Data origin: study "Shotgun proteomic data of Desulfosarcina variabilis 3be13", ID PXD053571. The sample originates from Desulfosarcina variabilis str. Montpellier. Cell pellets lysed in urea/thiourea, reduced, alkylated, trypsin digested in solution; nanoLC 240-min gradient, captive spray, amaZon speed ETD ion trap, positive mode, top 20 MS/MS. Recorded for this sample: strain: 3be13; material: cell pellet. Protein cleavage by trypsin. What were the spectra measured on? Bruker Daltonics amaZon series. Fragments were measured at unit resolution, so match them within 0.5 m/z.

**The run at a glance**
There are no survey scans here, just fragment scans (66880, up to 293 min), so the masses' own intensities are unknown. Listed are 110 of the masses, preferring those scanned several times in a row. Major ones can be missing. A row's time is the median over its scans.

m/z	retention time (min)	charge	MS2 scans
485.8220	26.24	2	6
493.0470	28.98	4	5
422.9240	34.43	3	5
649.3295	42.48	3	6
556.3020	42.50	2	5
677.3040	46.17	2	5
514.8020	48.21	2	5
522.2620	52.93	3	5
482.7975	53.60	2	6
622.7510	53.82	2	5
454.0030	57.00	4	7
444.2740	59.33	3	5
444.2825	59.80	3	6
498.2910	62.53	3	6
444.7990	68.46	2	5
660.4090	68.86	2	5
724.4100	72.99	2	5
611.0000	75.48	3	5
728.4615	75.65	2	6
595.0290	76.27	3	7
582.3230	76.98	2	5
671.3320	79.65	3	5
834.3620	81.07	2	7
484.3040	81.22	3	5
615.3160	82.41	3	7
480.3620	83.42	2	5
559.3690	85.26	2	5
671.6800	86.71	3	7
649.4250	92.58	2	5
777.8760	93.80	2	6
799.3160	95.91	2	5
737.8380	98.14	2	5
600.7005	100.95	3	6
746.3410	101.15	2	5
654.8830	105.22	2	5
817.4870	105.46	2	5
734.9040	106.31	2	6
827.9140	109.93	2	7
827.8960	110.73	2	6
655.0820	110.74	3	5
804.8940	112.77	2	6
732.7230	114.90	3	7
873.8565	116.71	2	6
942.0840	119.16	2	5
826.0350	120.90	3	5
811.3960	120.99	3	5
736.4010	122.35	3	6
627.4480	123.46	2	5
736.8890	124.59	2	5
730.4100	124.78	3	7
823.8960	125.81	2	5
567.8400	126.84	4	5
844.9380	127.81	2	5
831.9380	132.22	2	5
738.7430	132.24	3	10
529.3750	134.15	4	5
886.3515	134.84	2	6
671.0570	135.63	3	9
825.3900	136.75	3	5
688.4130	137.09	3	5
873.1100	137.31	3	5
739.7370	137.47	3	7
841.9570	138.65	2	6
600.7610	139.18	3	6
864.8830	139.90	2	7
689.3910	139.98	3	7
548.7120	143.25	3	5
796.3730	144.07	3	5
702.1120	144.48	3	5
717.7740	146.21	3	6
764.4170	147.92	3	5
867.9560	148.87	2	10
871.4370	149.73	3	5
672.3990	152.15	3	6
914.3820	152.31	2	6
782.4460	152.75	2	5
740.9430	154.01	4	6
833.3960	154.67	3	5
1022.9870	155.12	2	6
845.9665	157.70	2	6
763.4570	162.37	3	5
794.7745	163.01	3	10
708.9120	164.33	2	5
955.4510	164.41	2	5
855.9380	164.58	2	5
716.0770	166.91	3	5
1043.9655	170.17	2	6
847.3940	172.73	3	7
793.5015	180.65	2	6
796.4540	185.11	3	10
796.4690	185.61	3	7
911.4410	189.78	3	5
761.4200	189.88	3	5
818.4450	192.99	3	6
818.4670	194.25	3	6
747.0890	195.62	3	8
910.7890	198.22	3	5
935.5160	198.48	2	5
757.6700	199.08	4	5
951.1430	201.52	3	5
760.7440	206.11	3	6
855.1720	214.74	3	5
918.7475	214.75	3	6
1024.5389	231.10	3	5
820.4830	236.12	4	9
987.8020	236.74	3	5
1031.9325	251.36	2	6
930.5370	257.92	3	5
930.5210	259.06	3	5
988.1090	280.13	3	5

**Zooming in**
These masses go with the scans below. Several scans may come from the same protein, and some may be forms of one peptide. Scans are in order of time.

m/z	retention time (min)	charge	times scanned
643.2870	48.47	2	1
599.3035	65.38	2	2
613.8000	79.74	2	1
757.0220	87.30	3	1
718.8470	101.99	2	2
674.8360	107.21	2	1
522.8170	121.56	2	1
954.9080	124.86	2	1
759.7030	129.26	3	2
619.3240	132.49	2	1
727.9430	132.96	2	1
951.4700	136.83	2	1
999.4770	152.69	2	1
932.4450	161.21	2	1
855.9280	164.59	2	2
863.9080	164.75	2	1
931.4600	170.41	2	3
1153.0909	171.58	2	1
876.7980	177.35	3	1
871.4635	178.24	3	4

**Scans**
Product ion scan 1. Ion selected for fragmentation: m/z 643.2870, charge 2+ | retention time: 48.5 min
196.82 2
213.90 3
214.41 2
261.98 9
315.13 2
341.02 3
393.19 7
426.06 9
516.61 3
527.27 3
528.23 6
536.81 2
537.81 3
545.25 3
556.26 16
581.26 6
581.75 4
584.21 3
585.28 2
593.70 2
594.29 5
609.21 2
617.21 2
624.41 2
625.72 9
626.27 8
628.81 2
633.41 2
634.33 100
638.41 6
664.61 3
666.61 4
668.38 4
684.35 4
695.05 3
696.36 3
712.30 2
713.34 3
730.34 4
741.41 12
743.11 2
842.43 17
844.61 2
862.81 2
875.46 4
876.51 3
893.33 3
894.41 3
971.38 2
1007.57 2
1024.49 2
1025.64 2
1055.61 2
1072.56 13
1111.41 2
Match: VNTETGQYMSR [99%]
Fragment ions: y2 at 261.98, b3 at 315.13, y3 at 393.19, b4-H2O at 426.06, b5-H2O at 527.27, b5-NH3 at 528.23, y9++ at 536.81, b5 at 545.25, y4 at 556.26, b6-H2O at 584.21, parent-H2O++ at 634.33, y5 at 684.35, b7-H2O at 712.30, b7-NH3 at 713.34, b7 at 730.34, y6 at 741.41, y7 at 842.43, b8-H2O at 875.46, b8 at 893.33, b9 at 1024.49, y9 at 1072.56, b10 at 1111.41

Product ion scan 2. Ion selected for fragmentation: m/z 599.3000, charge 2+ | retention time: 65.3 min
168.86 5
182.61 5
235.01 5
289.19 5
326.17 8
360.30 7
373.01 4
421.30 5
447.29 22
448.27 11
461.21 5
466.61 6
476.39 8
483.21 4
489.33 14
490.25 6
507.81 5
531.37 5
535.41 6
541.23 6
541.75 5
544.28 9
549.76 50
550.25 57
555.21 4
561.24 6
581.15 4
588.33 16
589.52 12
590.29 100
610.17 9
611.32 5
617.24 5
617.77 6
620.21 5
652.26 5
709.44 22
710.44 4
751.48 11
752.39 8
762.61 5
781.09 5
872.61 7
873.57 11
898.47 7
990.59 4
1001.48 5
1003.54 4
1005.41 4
Match: VPEYVYSANR [99%]
Fragment ions: y2 at 289.19, b3 at 326.17, y3 at 360.30, y4 at 447.29, a4 at 461.21, b4 at 489.33, b4 13C at 490.25, y9++ at 550.25, b5 at 588.33, parent-H2O++ at 590.29, y5 at 610.17, y6 at 709.44, y6 13C at 710.44, b6 at 751.48, y7 at 872.61, y8 at 1001.48

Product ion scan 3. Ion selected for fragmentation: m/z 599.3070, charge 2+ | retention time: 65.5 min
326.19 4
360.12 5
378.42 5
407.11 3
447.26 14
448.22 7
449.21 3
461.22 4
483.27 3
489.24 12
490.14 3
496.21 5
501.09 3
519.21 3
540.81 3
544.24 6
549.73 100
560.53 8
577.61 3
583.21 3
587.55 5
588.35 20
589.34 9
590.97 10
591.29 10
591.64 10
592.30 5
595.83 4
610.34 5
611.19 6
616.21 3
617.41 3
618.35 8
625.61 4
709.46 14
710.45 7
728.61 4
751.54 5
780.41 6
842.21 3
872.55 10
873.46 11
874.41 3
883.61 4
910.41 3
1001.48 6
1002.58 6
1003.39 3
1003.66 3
The same precursor as scan 2 and at about the same time. Recurring here: scan 2's b4, b5, b6, y4, y5, y6, y7 and y8.
Match: VPEYVYSANR [99%]
Fragment ions: b3 at 326.19, y4 at 447.26, a4 at 461.22, b4 at 489.24, b4 13C at 490.14, y9++ at 549.73, b5 at 588.35, b5 13C at 589.34, y5 at 610.34, y6 at 709.46, y6 13C at 710.45, b6 at 751.54, y7 at 872.55, y8 at 1001.48

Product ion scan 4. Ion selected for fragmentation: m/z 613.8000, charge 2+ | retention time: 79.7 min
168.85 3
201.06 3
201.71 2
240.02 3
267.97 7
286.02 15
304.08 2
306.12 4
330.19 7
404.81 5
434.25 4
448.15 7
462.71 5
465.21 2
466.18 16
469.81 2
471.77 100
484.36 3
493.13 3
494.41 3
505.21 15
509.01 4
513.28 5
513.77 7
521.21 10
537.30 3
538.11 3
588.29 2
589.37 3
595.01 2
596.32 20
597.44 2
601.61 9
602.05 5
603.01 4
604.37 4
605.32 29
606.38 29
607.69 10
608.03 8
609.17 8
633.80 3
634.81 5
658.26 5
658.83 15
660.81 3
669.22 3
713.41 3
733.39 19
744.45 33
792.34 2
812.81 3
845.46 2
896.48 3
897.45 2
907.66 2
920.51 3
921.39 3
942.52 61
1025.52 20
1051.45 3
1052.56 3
Match: TVEYIDAQMR at M+1 [99%]
Fragment ions: b2 at 201.06, y2 at 306.12, b3 at 330.19, y3 at 434.25, a4 at 465.21, y4 at 505.21, y8++ at 513.28, b5-H2O at 588.29, parent-H2O++ at 604.37, b5 at 606.38, y6 at 733.39, b7 at 792.34, y7 at 896.48, y7 13C at 897.45, b8 at 920.51, y8 at 1025.52, b9 at 1051.45

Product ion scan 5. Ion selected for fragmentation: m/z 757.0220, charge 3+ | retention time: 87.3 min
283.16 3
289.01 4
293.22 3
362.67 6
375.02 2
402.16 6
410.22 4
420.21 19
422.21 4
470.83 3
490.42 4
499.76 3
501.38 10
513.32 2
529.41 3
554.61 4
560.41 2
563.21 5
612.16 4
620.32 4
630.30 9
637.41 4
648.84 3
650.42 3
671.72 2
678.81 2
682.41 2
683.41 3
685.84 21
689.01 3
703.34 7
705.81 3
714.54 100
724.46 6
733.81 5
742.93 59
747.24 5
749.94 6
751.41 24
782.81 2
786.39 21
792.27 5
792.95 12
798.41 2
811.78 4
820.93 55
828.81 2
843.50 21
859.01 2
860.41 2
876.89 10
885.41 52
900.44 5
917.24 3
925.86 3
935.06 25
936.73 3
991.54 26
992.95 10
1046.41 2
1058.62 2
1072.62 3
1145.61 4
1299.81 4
Match: AGC(cam)IVEGVGGMNQGTNGLQNHR [99%]
Fragment ions: y6++ at 362.67, b4 at 402.16, y7++ at 420.21, b5 at 501.38, b6 at 630.30, b13++ at 637.41, y6 at 724.46, parent-H2O+++ at 751.41, b8 at 786.39, b17-H2O++ at 792.95, b9 at 843.50, y17++ at 885.41, b10 at 900.44, b12 at 1145.61

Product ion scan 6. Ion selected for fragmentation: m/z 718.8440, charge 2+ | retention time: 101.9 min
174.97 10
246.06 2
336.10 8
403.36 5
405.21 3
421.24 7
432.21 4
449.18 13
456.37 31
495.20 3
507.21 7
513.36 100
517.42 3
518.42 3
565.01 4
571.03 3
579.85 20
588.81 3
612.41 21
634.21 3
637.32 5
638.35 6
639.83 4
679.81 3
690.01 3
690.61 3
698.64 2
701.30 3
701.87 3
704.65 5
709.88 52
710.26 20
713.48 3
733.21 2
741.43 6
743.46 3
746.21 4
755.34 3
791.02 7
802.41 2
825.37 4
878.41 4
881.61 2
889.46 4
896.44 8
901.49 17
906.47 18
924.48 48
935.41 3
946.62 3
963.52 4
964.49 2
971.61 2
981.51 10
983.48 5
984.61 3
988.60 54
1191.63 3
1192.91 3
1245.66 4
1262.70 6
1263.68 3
Match: YDGLSC(cam)EVGPLAR [99%]
Fragment ions: y1 at 174.97, y2 at 246.06, b3 at 336.10, a4 at 421.24, b4 at 449.18, y4 at 456.37, y5 at 513.36, b5-H2O at 518.42, y11++ at 579.85, y6 at 612.41, y12++ at 637.32, parent-H2O++ at 709.88, y7 at 741.43, b7 at 825.37, a8 at 896.44, y8 at 901.49, b8-H2O at 906.47, b8 at 924.48, b9-H2O at 963.52, b9-H2O 13C at 964.49, b9 at 981.51, y9 at 988.60, b11 at 1191.63, b12 at 1262.70, b12 13C at 1263.68

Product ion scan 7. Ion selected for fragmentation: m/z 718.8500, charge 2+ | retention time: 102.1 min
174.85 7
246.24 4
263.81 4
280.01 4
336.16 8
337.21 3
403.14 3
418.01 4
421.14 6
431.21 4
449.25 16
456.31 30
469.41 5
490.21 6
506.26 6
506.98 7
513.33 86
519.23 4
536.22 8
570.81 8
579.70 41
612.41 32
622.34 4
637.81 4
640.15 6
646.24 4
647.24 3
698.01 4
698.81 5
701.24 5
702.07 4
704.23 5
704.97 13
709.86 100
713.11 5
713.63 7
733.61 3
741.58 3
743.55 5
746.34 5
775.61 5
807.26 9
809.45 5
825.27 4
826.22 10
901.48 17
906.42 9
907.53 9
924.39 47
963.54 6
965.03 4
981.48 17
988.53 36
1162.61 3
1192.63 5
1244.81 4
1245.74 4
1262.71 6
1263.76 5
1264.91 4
The same precursor as scan 6 and at about the same time. Recurring here: scan 6's y2, y4, y5, y6, y7, y8, y9 and y11++.
Match: YDGLSC(cam)EVGPLAR [99%]
Fragment ions: y2 at 246.24, b3 at 336.16, a4 at 421.14, b4-H2O at 431.21, b4 at 449.25, y4 at 456.31, y5 at 513.33, b5 at 536.22, y11++ at 579.70, y6 at 612.41, parent-H2O++ at 709.86, y7 at 741.58, b7-H2O at 807.26, b7 at 825.27, y8 at 901.48, b8-H2O at 906.42, b8 at 924.39, b9-H2O at 963.54, b9 at 981.48, y9 at 988.53, b12 at 1262.71, b12 13C at 1263.76

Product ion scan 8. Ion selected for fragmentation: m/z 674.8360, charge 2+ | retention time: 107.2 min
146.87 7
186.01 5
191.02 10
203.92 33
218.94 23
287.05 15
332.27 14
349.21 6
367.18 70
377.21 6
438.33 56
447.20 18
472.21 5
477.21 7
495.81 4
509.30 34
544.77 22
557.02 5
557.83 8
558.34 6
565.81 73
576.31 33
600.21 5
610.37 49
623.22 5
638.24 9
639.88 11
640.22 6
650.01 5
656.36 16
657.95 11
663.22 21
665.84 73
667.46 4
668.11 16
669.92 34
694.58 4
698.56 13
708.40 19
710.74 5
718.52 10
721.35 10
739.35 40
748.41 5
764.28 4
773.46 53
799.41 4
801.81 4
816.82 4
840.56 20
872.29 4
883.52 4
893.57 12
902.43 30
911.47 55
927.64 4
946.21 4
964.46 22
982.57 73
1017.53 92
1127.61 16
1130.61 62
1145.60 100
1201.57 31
Match: AFIDEYTAAYGK [99%]
Fragment ions: a2 at 191.02, b3 at 332.27, y3-H2O at 349.21, y3 at 367.18, y4 at 438.33, b4 at 447.20, y5 at 509.30, b5-H2O at 558.34, y10++ at 565.81, b5 at 576.31, y6 at 610.37, parent-H2O++ at 665.84, b6-H2O at 721.35, b6 at 739.35, y7 at 773.46, b7 at 840.56, a8 at 883.52, b8-H2O at 893.57, y8 at 902.43, b8 at 911.47, b9-H2O at 964.46, b9 at 982.57, y9 at 1017.53, b10-H2O at 1127.61, y10 at 1130.61, b10 at 1145.60

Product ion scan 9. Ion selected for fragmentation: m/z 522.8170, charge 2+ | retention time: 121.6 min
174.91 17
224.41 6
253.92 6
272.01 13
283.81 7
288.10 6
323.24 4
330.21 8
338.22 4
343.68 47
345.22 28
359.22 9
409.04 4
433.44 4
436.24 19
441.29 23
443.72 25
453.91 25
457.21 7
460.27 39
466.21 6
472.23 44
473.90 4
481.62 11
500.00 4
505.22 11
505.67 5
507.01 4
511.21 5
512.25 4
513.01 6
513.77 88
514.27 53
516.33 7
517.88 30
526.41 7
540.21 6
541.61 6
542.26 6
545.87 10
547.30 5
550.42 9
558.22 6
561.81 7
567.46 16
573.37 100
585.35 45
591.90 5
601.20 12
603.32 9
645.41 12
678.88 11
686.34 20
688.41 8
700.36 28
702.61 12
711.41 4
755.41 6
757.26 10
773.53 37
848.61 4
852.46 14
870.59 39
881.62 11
Match: ASLSLLDGIR [99%]
Fragment ions: y1 at 174.91, b3 at 272.01, y2 at 288.10, y6++ at 343.68, y3 at 345.22, b4 at 359.22, y8++ at 443.72, y4 at 460.27, b5 at 472.23, parent-H2O++ at 513.77, b6-H2O at 567.46, y5 at 573.37, b6 at 585.35, y6 at 686.34, b7 at 700.36, y7-H2O at 755.41, b8 at 757.26, y7 at 773.53, b9-H2O at 852.46, b9 at 870.59

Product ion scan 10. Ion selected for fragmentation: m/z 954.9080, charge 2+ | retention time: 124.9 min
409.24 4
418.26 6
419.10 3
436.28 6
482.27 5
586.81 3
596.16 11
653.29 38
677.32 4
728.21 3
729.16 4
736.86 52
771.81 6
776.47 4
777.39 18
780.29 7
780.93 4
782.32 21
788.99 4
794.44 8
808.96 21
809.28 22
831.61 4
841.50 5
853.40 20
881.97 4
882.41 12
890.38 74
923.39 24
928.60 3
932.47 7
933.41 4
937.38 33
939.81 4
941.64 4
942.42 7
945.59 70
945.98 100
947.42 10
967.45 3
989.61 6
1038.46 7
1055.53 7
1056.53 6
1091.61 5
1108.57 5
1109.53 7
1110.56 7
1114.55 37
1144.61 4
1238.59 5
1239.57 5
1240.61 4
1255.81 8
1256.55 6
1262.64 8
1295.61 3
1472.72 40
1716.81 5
Match: GAYGSPNFFNAEGNC(cam)FR at M+1 [99%]
Fragment ions: b5-H2O at 418.26, b5 at 436.28, y3 at 482.27, y4 at 596.16, y5 at 653.29, y12++ at 736.86, b8-H2O at 776.47, b8-NH3 at 777.39, y6 at 782.32, b8 at 794.44, y14++ at 809.28, y7 at 853.40, y15++ at 890.38, b9-H2O at 923.39, parent-H2O++ at 945.59, y8 at 967.45, b10-NH3 at 1038.46, b10 at 1055.53, b10 13C at 1056.53, b11-H2O at 1108.57, b11-NH3 at 1109.53, y9 at 1114.55, b12-NH3 at 1238.59, b13-NH3 at 1295.61, y12 at 1472.72, b16-NH3 at 1716.81

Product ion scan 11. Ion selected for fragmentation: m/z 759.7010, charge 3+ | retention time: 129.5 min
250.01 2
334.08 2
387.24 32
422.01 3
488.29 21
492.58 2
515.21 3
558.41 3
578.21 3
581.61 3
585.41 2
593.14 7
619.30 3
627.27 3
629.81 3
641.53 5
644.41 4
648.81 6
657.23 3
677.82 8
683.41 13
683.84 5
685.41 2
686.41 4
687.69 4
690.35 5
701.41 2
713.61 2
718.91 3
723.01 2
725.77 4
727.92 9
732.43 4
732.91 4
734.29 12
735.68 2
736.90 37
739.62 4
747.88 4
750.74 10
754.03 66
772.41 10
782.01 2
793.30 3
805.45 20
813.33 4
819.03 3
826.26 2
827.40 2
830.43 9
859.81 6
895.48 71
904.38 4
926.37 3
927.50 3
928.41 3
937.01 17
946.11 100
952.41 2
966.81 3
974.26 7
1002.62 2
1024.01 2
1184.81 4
Match: NPHPQSLVVGGVTSVADMTPDR [90%]
Fragment ions: y3 at 387.24, y4 at 488.29, y5 at 619.30, y20-H2O+++ at 683.41, b15-H2O++ at 727.92, y6 at 734.29, b15++ at 736.90, parent-H2O+++ at 754.03, b16++ at 772.41, y7 at 805.45, b17++ at 830.43, b18++ at 895.48, y8 at 904.38, b19-H2O++ at 937.01, b19++ at 946.11

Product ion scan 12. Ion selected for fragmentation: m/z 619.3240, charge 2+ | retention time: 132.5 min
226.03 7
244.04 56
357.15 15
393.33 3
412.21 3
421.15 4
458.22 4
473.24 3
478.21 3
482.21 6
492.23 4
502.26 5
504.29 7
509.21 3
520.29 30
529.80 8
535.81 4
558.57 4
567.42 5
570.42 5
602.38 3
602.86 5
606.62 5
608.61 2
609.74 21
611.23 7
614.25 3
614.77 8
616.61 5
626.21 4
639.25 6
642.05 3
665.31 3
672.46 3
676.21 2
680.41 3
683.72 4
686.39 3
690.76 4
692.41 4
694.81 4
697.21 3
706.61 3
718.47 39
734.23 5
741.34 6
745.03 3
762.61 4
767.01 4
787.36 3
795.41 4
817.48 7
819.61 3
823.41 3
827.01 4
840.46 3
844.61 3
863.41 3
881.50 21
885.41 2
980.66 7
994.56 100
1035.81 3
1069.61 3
Match: GAEYVVDFIPK [99%]
Fragment ions: y2 at 244.04, y3 at 357.15, b4 at 421.15, b5-H2O at 502.26, y4 at 504.29, b5 at 520.29, y6 at 718.47, b7 at 734.23, y7 at 817.48, b8-H2O at 863.41, b8 at 881.50, y8 at 980.66, b9 at 994.56

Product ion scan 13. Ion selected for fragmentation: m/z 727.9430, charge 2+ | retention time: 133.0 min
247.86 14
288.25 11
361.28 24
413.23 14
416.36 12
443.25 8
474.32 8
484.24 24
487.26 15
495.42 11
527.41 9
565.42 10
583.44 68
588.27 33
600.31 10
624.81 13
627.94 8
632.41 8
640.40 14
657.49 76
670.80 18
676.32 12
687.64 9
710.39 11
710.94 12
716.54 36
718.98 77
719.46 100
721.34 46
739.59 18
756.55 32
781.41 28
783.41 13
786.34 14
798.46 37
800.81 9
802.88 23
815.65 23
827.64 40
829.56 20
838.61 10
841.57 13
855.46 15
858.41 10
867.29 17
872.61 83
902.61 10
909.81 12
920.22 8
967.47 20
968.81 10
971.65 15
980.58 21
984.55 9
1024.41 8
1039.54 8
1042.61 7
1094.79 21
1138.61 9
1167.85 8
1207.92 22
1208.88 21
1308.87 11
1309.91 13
Match: AVLEAVGVQNILTK [99%]
Fragment ions: y3 at 361.28, b4 at 413.23, y4 at 474.32, b5 at 484.24, b6-H2O at 565.42, b6 at 583.44, y5 at 588.27, b7 at 640.40, y6 at 716.54, parent-H2O++ at 718.98, b8 at 739.59, y7 at 815.65, y8 at 872.61, y9 at 971.65, y10 at 1042.61, b11 at 1094.79, b12 at 1207.92, b12 13C at 1208.88, b13 at 1308.87

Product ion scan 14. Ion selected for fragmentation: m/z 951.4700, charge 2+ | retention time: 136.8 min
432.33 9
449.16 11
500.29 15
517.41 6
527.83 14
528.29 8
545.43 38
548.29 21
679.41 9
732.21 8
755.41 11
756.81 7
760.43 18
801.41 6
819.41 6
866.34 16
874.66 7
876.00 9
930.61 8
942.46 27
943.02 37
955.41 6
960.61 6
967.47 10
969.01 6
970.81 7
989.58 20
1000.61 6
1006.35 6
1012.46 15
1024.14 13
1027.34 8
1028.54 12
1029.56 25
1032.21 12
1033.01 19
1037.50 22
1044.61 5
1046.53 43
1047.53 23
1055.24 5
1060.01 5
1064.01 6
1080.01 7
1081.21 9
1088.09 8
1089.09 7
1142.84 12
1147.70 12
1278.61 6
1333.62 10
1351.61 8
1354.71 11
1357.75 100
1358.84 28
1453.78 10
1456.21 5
Match: IGFNIPLTGDNPDVGASSK [99%]
Fragment ions: b4 at 432.33, y5 at 449.16, a5 at 517.41, b5-NH3 at 528.29, b5 at 545.43, y6 at 548.29, y14++ at 679.41, b7 at 755.41, y8 at 760.43, y9 at 874.66, parent-H2O++ at 942.46, y10 at 989.58, a10 at 1000.61, b10 at 1028.54, y11-NH3 at 1029.56, y11 at 1046.53, y11 13C at 1047.53, b11 at 1142.84, y12 at 1147.70, b13 at 1354.71, y14 at 1357.75, y14 13C at 1358.84, b14 at 1453.78

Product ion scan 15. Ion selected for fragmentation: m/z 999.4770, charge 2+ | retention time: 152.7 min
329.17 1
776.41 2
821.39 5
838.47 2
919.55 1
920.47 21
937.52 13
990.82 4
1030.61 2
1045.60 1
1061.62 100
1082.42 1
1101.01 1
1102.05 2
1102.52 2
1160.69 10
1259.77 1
Match: IGNYQYVVPSTWNFGPR [90%]
Fragment ions: y3 at 329.17, y6 at 776.41, b7-NH3 at 821.39, b7 at 838.47, b8-H2O at 919.55, b8-NH3 at 920.47, b8 at 937.52, parent-H2O++ at 990.82, y9 at 1061.62, y10 at 1160.69

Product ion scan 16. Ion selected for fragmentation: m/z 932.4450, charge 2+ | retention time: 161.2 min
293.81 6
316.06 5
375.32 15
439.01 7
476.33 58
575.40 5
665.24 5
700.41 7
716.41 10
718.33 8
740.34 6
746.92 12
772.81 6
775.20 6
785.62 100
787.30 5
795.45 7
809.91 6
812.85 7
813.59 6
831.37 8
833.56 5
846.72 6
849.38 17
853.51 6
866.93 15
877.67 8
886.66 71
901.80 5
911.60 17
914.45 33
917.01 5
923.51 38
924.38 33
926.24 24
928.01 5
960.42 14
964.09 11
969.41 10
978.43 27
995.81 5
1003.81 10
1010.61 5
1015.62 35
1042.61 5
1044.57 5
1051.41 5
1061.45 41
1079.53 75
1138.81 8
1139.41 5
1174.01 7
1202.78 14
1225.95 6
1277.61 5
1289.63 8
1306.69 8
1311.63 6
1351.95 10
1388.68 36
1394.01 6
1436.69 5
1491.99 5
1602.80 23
Match: EWIEC(cam)METPLVTISR [99%]
Fragment ions: b2 at 316.06, y3 at 375.32, y4 at 476.33, y5 at 575.40, b5-H2O at 700.41, b5 at 718.33, y7 at 785.62, b6-H2O at 831.37, b6 at 849.38, y8 at 886.66, parent-H2O++ at 923.51, b7-H2O at 960.42, b7 at 978.43, y9 at 1015.62, a8 at 1051.41, b8-H2O at 1061.45, b8 at 1079.53, b10 at 1289.63, y11 at 1306.69, b11 at 1388.68, b13 at 1602.80

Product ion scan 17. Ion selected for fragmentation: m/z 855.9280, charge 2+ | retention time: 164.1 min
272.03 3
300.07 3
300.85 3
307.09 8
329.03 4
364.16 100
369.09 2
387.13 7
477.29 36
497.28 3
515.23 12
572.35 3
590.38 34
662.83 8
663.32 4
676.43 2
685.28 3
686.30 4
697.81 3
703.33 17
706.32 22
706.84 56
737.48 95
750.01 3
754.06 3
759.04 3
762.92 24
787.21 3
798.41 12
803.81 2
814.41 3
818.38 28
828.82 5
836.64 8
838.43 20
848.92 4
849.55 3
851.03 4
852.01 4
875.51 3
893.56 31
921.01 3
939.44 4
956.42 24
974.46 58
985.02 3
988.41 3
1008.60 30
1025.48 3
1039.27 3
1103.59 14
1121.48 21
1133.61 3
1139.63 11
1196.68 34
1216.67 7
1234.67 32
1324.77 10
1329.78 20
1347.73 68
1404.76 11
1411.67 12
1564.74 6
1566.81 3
Match: DALSQGMDGVFLLGC(cam)K [99%]
Fragment ions: b3 at 300.07, y2 at 307.09, y3 at 364.16, b4-H2O at 369.09, b4 at 387.13, y4 at 477.29, b5-H2O at 497.28, b5 at 515.23, y5 at 590.38, y12++ at 662.83, b7-H2O at 685.28, b7-NH3 at 686.30, b7 at 703.33, y13++ at 706.32, y6 at 737.48, y14++ at 762.92, y15++ at 798.41, b8 at 818.38, y7 at 836.64, y8 at 893.56, b10-H2O at 956.42, b10 at 974.46, y9 at 1008.60, b11-H2O at 1103.59, b11 at 1121.48, y10 at 1139.63, y11 at 1196.68, b12-H2O at 1216.67, b12 at 1234.67, y12 at 1324.77, b13-H2O at 1329.78, b13 at 1347.73, b14 at 1404.76, y13 at 1411.67, b15 at 1564.74

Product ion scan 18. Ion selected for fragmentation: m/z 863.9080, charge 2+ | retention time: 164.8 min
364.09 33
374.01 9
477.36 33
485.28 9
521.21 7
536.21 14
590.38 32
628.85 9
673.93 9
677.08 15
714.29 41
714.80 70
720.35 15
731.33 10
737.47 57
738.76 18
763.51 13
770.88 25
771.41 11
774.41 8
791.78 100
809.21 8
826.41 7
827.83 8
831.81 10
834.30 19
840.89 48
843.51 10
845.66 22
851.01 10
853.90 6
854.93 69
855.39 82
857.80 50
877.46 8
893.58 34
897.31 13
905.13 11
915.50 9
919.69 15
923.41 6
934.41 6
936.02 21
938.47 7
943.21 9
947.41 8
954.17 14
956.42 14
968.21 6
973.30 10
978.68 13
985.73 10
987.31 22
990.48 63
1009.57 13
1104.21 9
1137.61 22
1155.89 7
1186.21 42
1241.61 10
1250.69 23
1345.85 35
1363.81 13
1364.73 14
Against scan 17, the neutral mass is about 15.96 Da heavier. Recurring here: that scan's y3, y4, y5, y6 and y8. Moved by the same mass: scan 17's b8 to 834.30, b10 to 990.48, b11 to 1137.61, b12 to 1250.69, b13 to 1363.81.
Match: DALSQGM(ox)DGVFLLGC(cam)K [99%]
Fragment ions: y3 at 364.09, y4 at 477.36, y5 at 590.38, y13++ at 714.80, y6-NH3 at 720.35, y6 at 737.47, y14++ at 770.88, b8 at 834.30, parent-H2O++ at 855.39, y8 at 893.58, b10 at 990.48, b11 at 1137.61, b12 at 1250.69, b13 at 1363.81

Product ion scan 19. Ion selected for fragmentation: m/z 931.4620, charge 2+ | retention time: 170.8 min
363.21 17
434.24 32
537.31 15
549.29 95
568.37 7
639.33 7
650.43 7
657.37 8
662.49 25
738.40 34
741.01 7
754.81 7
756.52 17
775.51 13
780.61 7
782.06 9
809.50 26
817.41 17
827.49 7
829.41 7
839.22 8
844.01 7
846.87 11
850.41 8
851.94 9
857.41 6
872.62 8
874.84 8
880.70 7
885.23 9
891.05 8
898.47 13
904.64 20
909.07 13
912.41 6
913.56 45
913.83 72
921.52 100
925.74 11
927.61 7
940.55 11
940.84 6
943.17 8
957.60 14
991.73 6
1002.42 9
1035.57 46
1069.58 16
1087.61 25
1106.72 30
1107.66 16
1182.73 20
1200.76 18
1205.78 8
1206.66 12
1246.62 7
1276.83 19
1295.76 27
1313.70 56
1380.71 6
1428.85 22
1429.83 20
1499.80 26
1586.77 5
Match: LGEGTGAAVAMELLDASTR [99%]
Fragment ions: y3 at 363.21, y4 at 434.24, y5 at 549.29, b7-H2O at 568.37, b8-H2O at 639.33, b8 at 657.37, y6 at 662.49, b9-H2O at 738.40, b9 at 756.52, y7 at 775.51, y16++ at 782.06, b10-H2O at 809.50, b10 at 827.49, y17++ at 846.87, y8 at 904.64, b11-H2O at 940.55, y9 at 1035.57, b12-H2O at 1069.58, b12 at 1087.61, y10 at 1106.72, y10 13C at 1107.66, b13-H2O at 1182.73, b13 at 1200.76, y11 at 1205.78, y12 at 1276.83, b14-H2O at 1295.76, b14 at 1313.70, b15 at 1428.85, b15 13C at 1429.83, b16 at 1499.80, b17 at 1586.77

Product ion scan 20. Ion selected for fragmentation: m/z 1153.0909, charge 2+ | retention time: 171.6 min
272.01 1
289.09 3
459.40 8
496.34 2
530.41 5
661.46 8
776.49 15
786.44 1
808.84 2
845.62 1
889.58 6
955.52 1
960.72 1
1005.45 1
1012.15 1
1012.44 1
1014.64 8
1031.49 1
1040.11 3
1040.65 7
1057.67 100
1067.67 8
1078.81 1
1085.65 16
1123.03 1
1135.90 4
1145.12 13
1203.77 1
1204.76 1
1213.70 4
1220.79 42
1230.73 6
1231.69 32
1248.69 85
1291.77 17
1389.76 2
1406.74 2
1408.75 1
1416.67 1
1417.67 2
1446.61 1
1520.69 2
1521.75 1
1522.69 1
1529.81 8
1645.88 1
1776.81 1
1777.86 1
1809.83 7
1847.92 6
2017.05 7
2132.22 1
Match: ILGLVC(cam)ENDAYPALDMAGLNR [99%]
Fragment ions: y2 at 289.09, y4 at 459.40, y5 at 530.41, y6 at 661.46, y7 at 776.49, y8 at 889.58, b9 at 1014.64, y19++ at 1040.11, y10-NH3 at 1040.65, y10 at 1057.67, b10-H2O at 1067.67, b10 at 1085.65, y11 at 1220.79, b11-H2O at 1230.73, b11-NH3 at 1231.69, b11 at 1248.69, y12 at 1291.77, b14 at 1529.81, y16 at 1809.83, b19 at 2017.05

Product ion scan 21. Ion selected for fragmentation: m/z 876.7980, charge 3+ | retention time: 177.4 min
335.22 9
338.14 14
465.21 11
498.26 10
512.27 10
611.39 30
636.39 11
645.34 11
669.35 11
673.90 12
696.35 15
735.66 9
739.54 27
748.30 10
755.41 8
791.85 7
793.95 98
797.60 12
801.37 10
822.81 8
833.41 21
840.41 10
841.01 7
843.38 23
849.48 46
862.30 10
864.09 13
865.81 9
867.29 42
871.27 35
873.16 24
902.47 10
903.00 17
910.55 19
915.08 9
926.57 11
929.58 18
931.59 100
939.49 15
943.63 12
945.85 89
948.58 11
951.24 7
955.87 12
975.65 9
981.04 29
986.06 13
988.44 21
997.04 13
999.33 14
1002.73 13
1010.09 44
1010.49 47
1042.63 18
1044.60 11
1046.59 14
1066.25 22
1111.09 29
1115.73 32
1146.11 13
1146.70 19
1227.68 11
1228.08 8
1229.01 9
Match: ADLVVLGAGM(ox)VPVTKDDPVVNLAYR [99%]
Fragment ions: y2 at 338.14, b5 at 498.26, b6 at 611.39, y5 at 636.39, y12++ at 696.35, y6 at 735.66, b8 at 739.54, b16++ at 791.85, y14++ at 793.95, y15++ at 843.38, b17++ at 849.48, parent-H2O+++ at 871.27, y8 at 931.59, b10 at 943.63, y17++ at 945.85, y18++ at 981.04, b20++ at 997.04, b11 at 1042.63, y9 at 1046.59, y20++ at 1066.25, y21++ at 1115.73, b23++ at 1146.11, b24++ at 1227.68

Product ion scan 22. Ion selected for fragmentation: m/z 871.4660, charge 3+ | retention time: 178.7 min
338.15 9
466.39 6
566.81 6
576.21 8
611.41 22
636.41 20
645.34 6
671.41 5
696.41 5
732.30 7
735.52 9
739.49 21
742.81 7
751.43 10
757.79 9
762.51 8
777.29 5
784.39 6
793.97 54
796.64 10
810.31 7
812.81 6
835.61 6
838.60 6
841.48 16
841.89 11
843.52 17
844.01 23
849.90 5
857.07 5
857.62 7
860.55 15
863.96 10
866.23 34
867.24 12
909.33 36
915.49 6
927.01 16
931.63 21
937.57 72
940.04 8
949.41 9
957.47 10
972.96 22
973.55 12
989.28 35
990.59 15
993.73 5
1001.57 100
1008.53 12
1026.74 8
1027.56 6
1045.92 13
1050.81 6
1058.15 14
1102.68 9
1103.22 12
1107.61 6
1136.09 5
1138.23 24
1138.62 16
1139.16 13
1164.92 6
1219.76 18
Compared with scan 21, this peptide measures about 16.00 Da lighter. Recurring here: that scan's b6, b8, y2, y5, y6, y8, y14++ and y15++. Shifted by that mass, divided by the ion's charge: that scan's b11 to 1026.74, b17++ to 841.48, b20++ to 989.28, b23++ to 1138.23, b24++ to 1219.76.
Match: ADLVVLGAGMVPVTKDDPVVNLAYR [99%]
Fragment ions: y2 at 338.15, y8++ at 466.39, b6 at 611.41, y5 at 636.41, y11++ at 645.34, y6 at 735.52, b8 at 739.49, y14++ at 793.97, b9 at 796.64, b17++ at 841.48, y15++ at 843.52, y16++ at 909.33, y8 at 931.63, y17++ at 937.57, y18++ at 972.96, b20++ at 989.28, y19++ at 1001.57, b11-H2O at 1008.53, b11 at 1026.74, b11 13C at 1027.56, y20++ at 1058.15, b22++ at 1102.68, y21++ at 1107.61, b23++ at 1138.23, b24++ at 1219.76

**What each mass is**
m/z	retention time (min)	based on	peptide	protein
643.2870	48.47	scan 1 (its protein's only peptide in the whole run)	VNTETGQYMSR	Elongation factor P-like protein (A0A5K7ZU15) (rests on one peptide)
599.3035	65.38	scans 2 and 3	VPEYVYSANR	Dehydrogenase (A0A5K8A0Z2)
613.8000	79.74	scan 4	TVEYIDAQMR at M+1	Dehydrogenase (A0A5K8A0Z2)
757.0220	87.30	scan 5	AGC(cam)IVEGVGGMNQGTNGLQNHR	Dehydrogenase (A0A5K8A0Z2)
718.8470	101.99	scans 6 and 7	YDGLSC(cam)EVGPLAR	hynA-1
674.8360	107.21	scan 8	AFIDEYTAAYGK	Branched-chain amino acid ABC transporter substrate-binding protein (A0A5K7ZHU2)
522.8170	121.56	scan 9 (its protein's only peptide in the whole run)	ASLSLLDGIR	frr (rests on one peptide)
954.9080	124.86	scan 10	GAYGSPNFFNAEGNC(cam)FR at M+1	Dehydrogenase (A0A5K8A0Z2)
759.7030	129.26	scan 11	NPHPQSLVVGGVTSVADMTPDR	hynA-1
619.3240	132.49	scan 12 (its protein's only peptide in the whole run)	GAEYVVDFIPK	Nitrogen regulatory protein P-II 1 (A0A5K7ZVX2) (rests on one peptide)
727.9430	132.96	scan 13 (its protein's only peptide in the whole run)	AVLEAVGVQNILTK	rpsE (rests on one peptide)
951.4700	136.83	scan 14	IGFNIPLTGDNPDVGASSK	Branched-chain amino acid ABC transporter substrate-binding protein (A0A5K7ZHU2)
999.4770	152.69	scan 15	IGNYQYVVPSTWNFGPR	hynA-1
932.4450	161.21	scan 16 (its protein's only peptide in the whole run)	EWIEC(cam)METPLVTISR	Enoyl-CoA hydratase (A0A5K7ZW02) (rests on one peptide)
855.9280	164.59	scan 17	DALSQGMDGVFLLGC(cam)K	Heterodisulfide reductase subunit A (A0A5K7ZVE9)
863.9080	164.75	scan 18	DALSQGM(ox)DGVFLLGC(cam)K	Heterodisulfide reductase subunit A (A0A5K7ZVE9)
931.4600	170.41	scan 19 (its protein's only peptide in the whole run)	LGEGTGAAVAMELLDASTR	cobT (rests on one peptide)
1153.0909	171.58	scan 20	ILGLVC(cam)ENDAYPALDMAGLNR	Heterodisulfide reductase subunit A (A0A5K7ZVE9)
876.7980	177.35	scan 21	ADLVVLGAGM(ox)VPVTKDDPVVNLAYR	Heterodisulfide reductase subunit A (A0A5K7ZVE9)
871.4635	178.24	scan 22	ADLVVLGAGMVPVTKDDPVVNLAYR	Heterodisulfide reductase subunit A (A0A5K7ZVE9)

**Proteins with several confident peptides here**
- Scans 2, 3, 4, 5 and 10: 4 peptides of Dehydrogenase (DSCO28_65560, A0A5K8A0Z2, Desulfosarcina ovata). These scans cover residues 49-58, 121-137, 280-301 and 580-589 of its 684 residues.
- Scans 6, 7, 11 and 15: 3 peptides of Hydrogenase 2 large subunit (hynA-1, A0A5K7Z7M9, Desulfosarcina widdelii). These scans cover residues 212-233, 360-372 and 475-491 of its 549 residues.
- Scans 8 and 14: 2 peptides of Branched-chain amino acid ABC transporter substrate-binding protein (DSCO28_11220, A0A5K7ZHU2, Desulfosarcina ovata). These scans cover residues 33-51 and 293-304 of its 390 residues.
- Scans 17, 18, 20, 21 and 22: 3 peptides of Heterodisulfide reductase subunit A (DSCO28_47910, A0A5K7ZVE9, Desulfosarcina ovata). These scans cover residues 458-482, 646-666 and 691-706 of its 778 residues.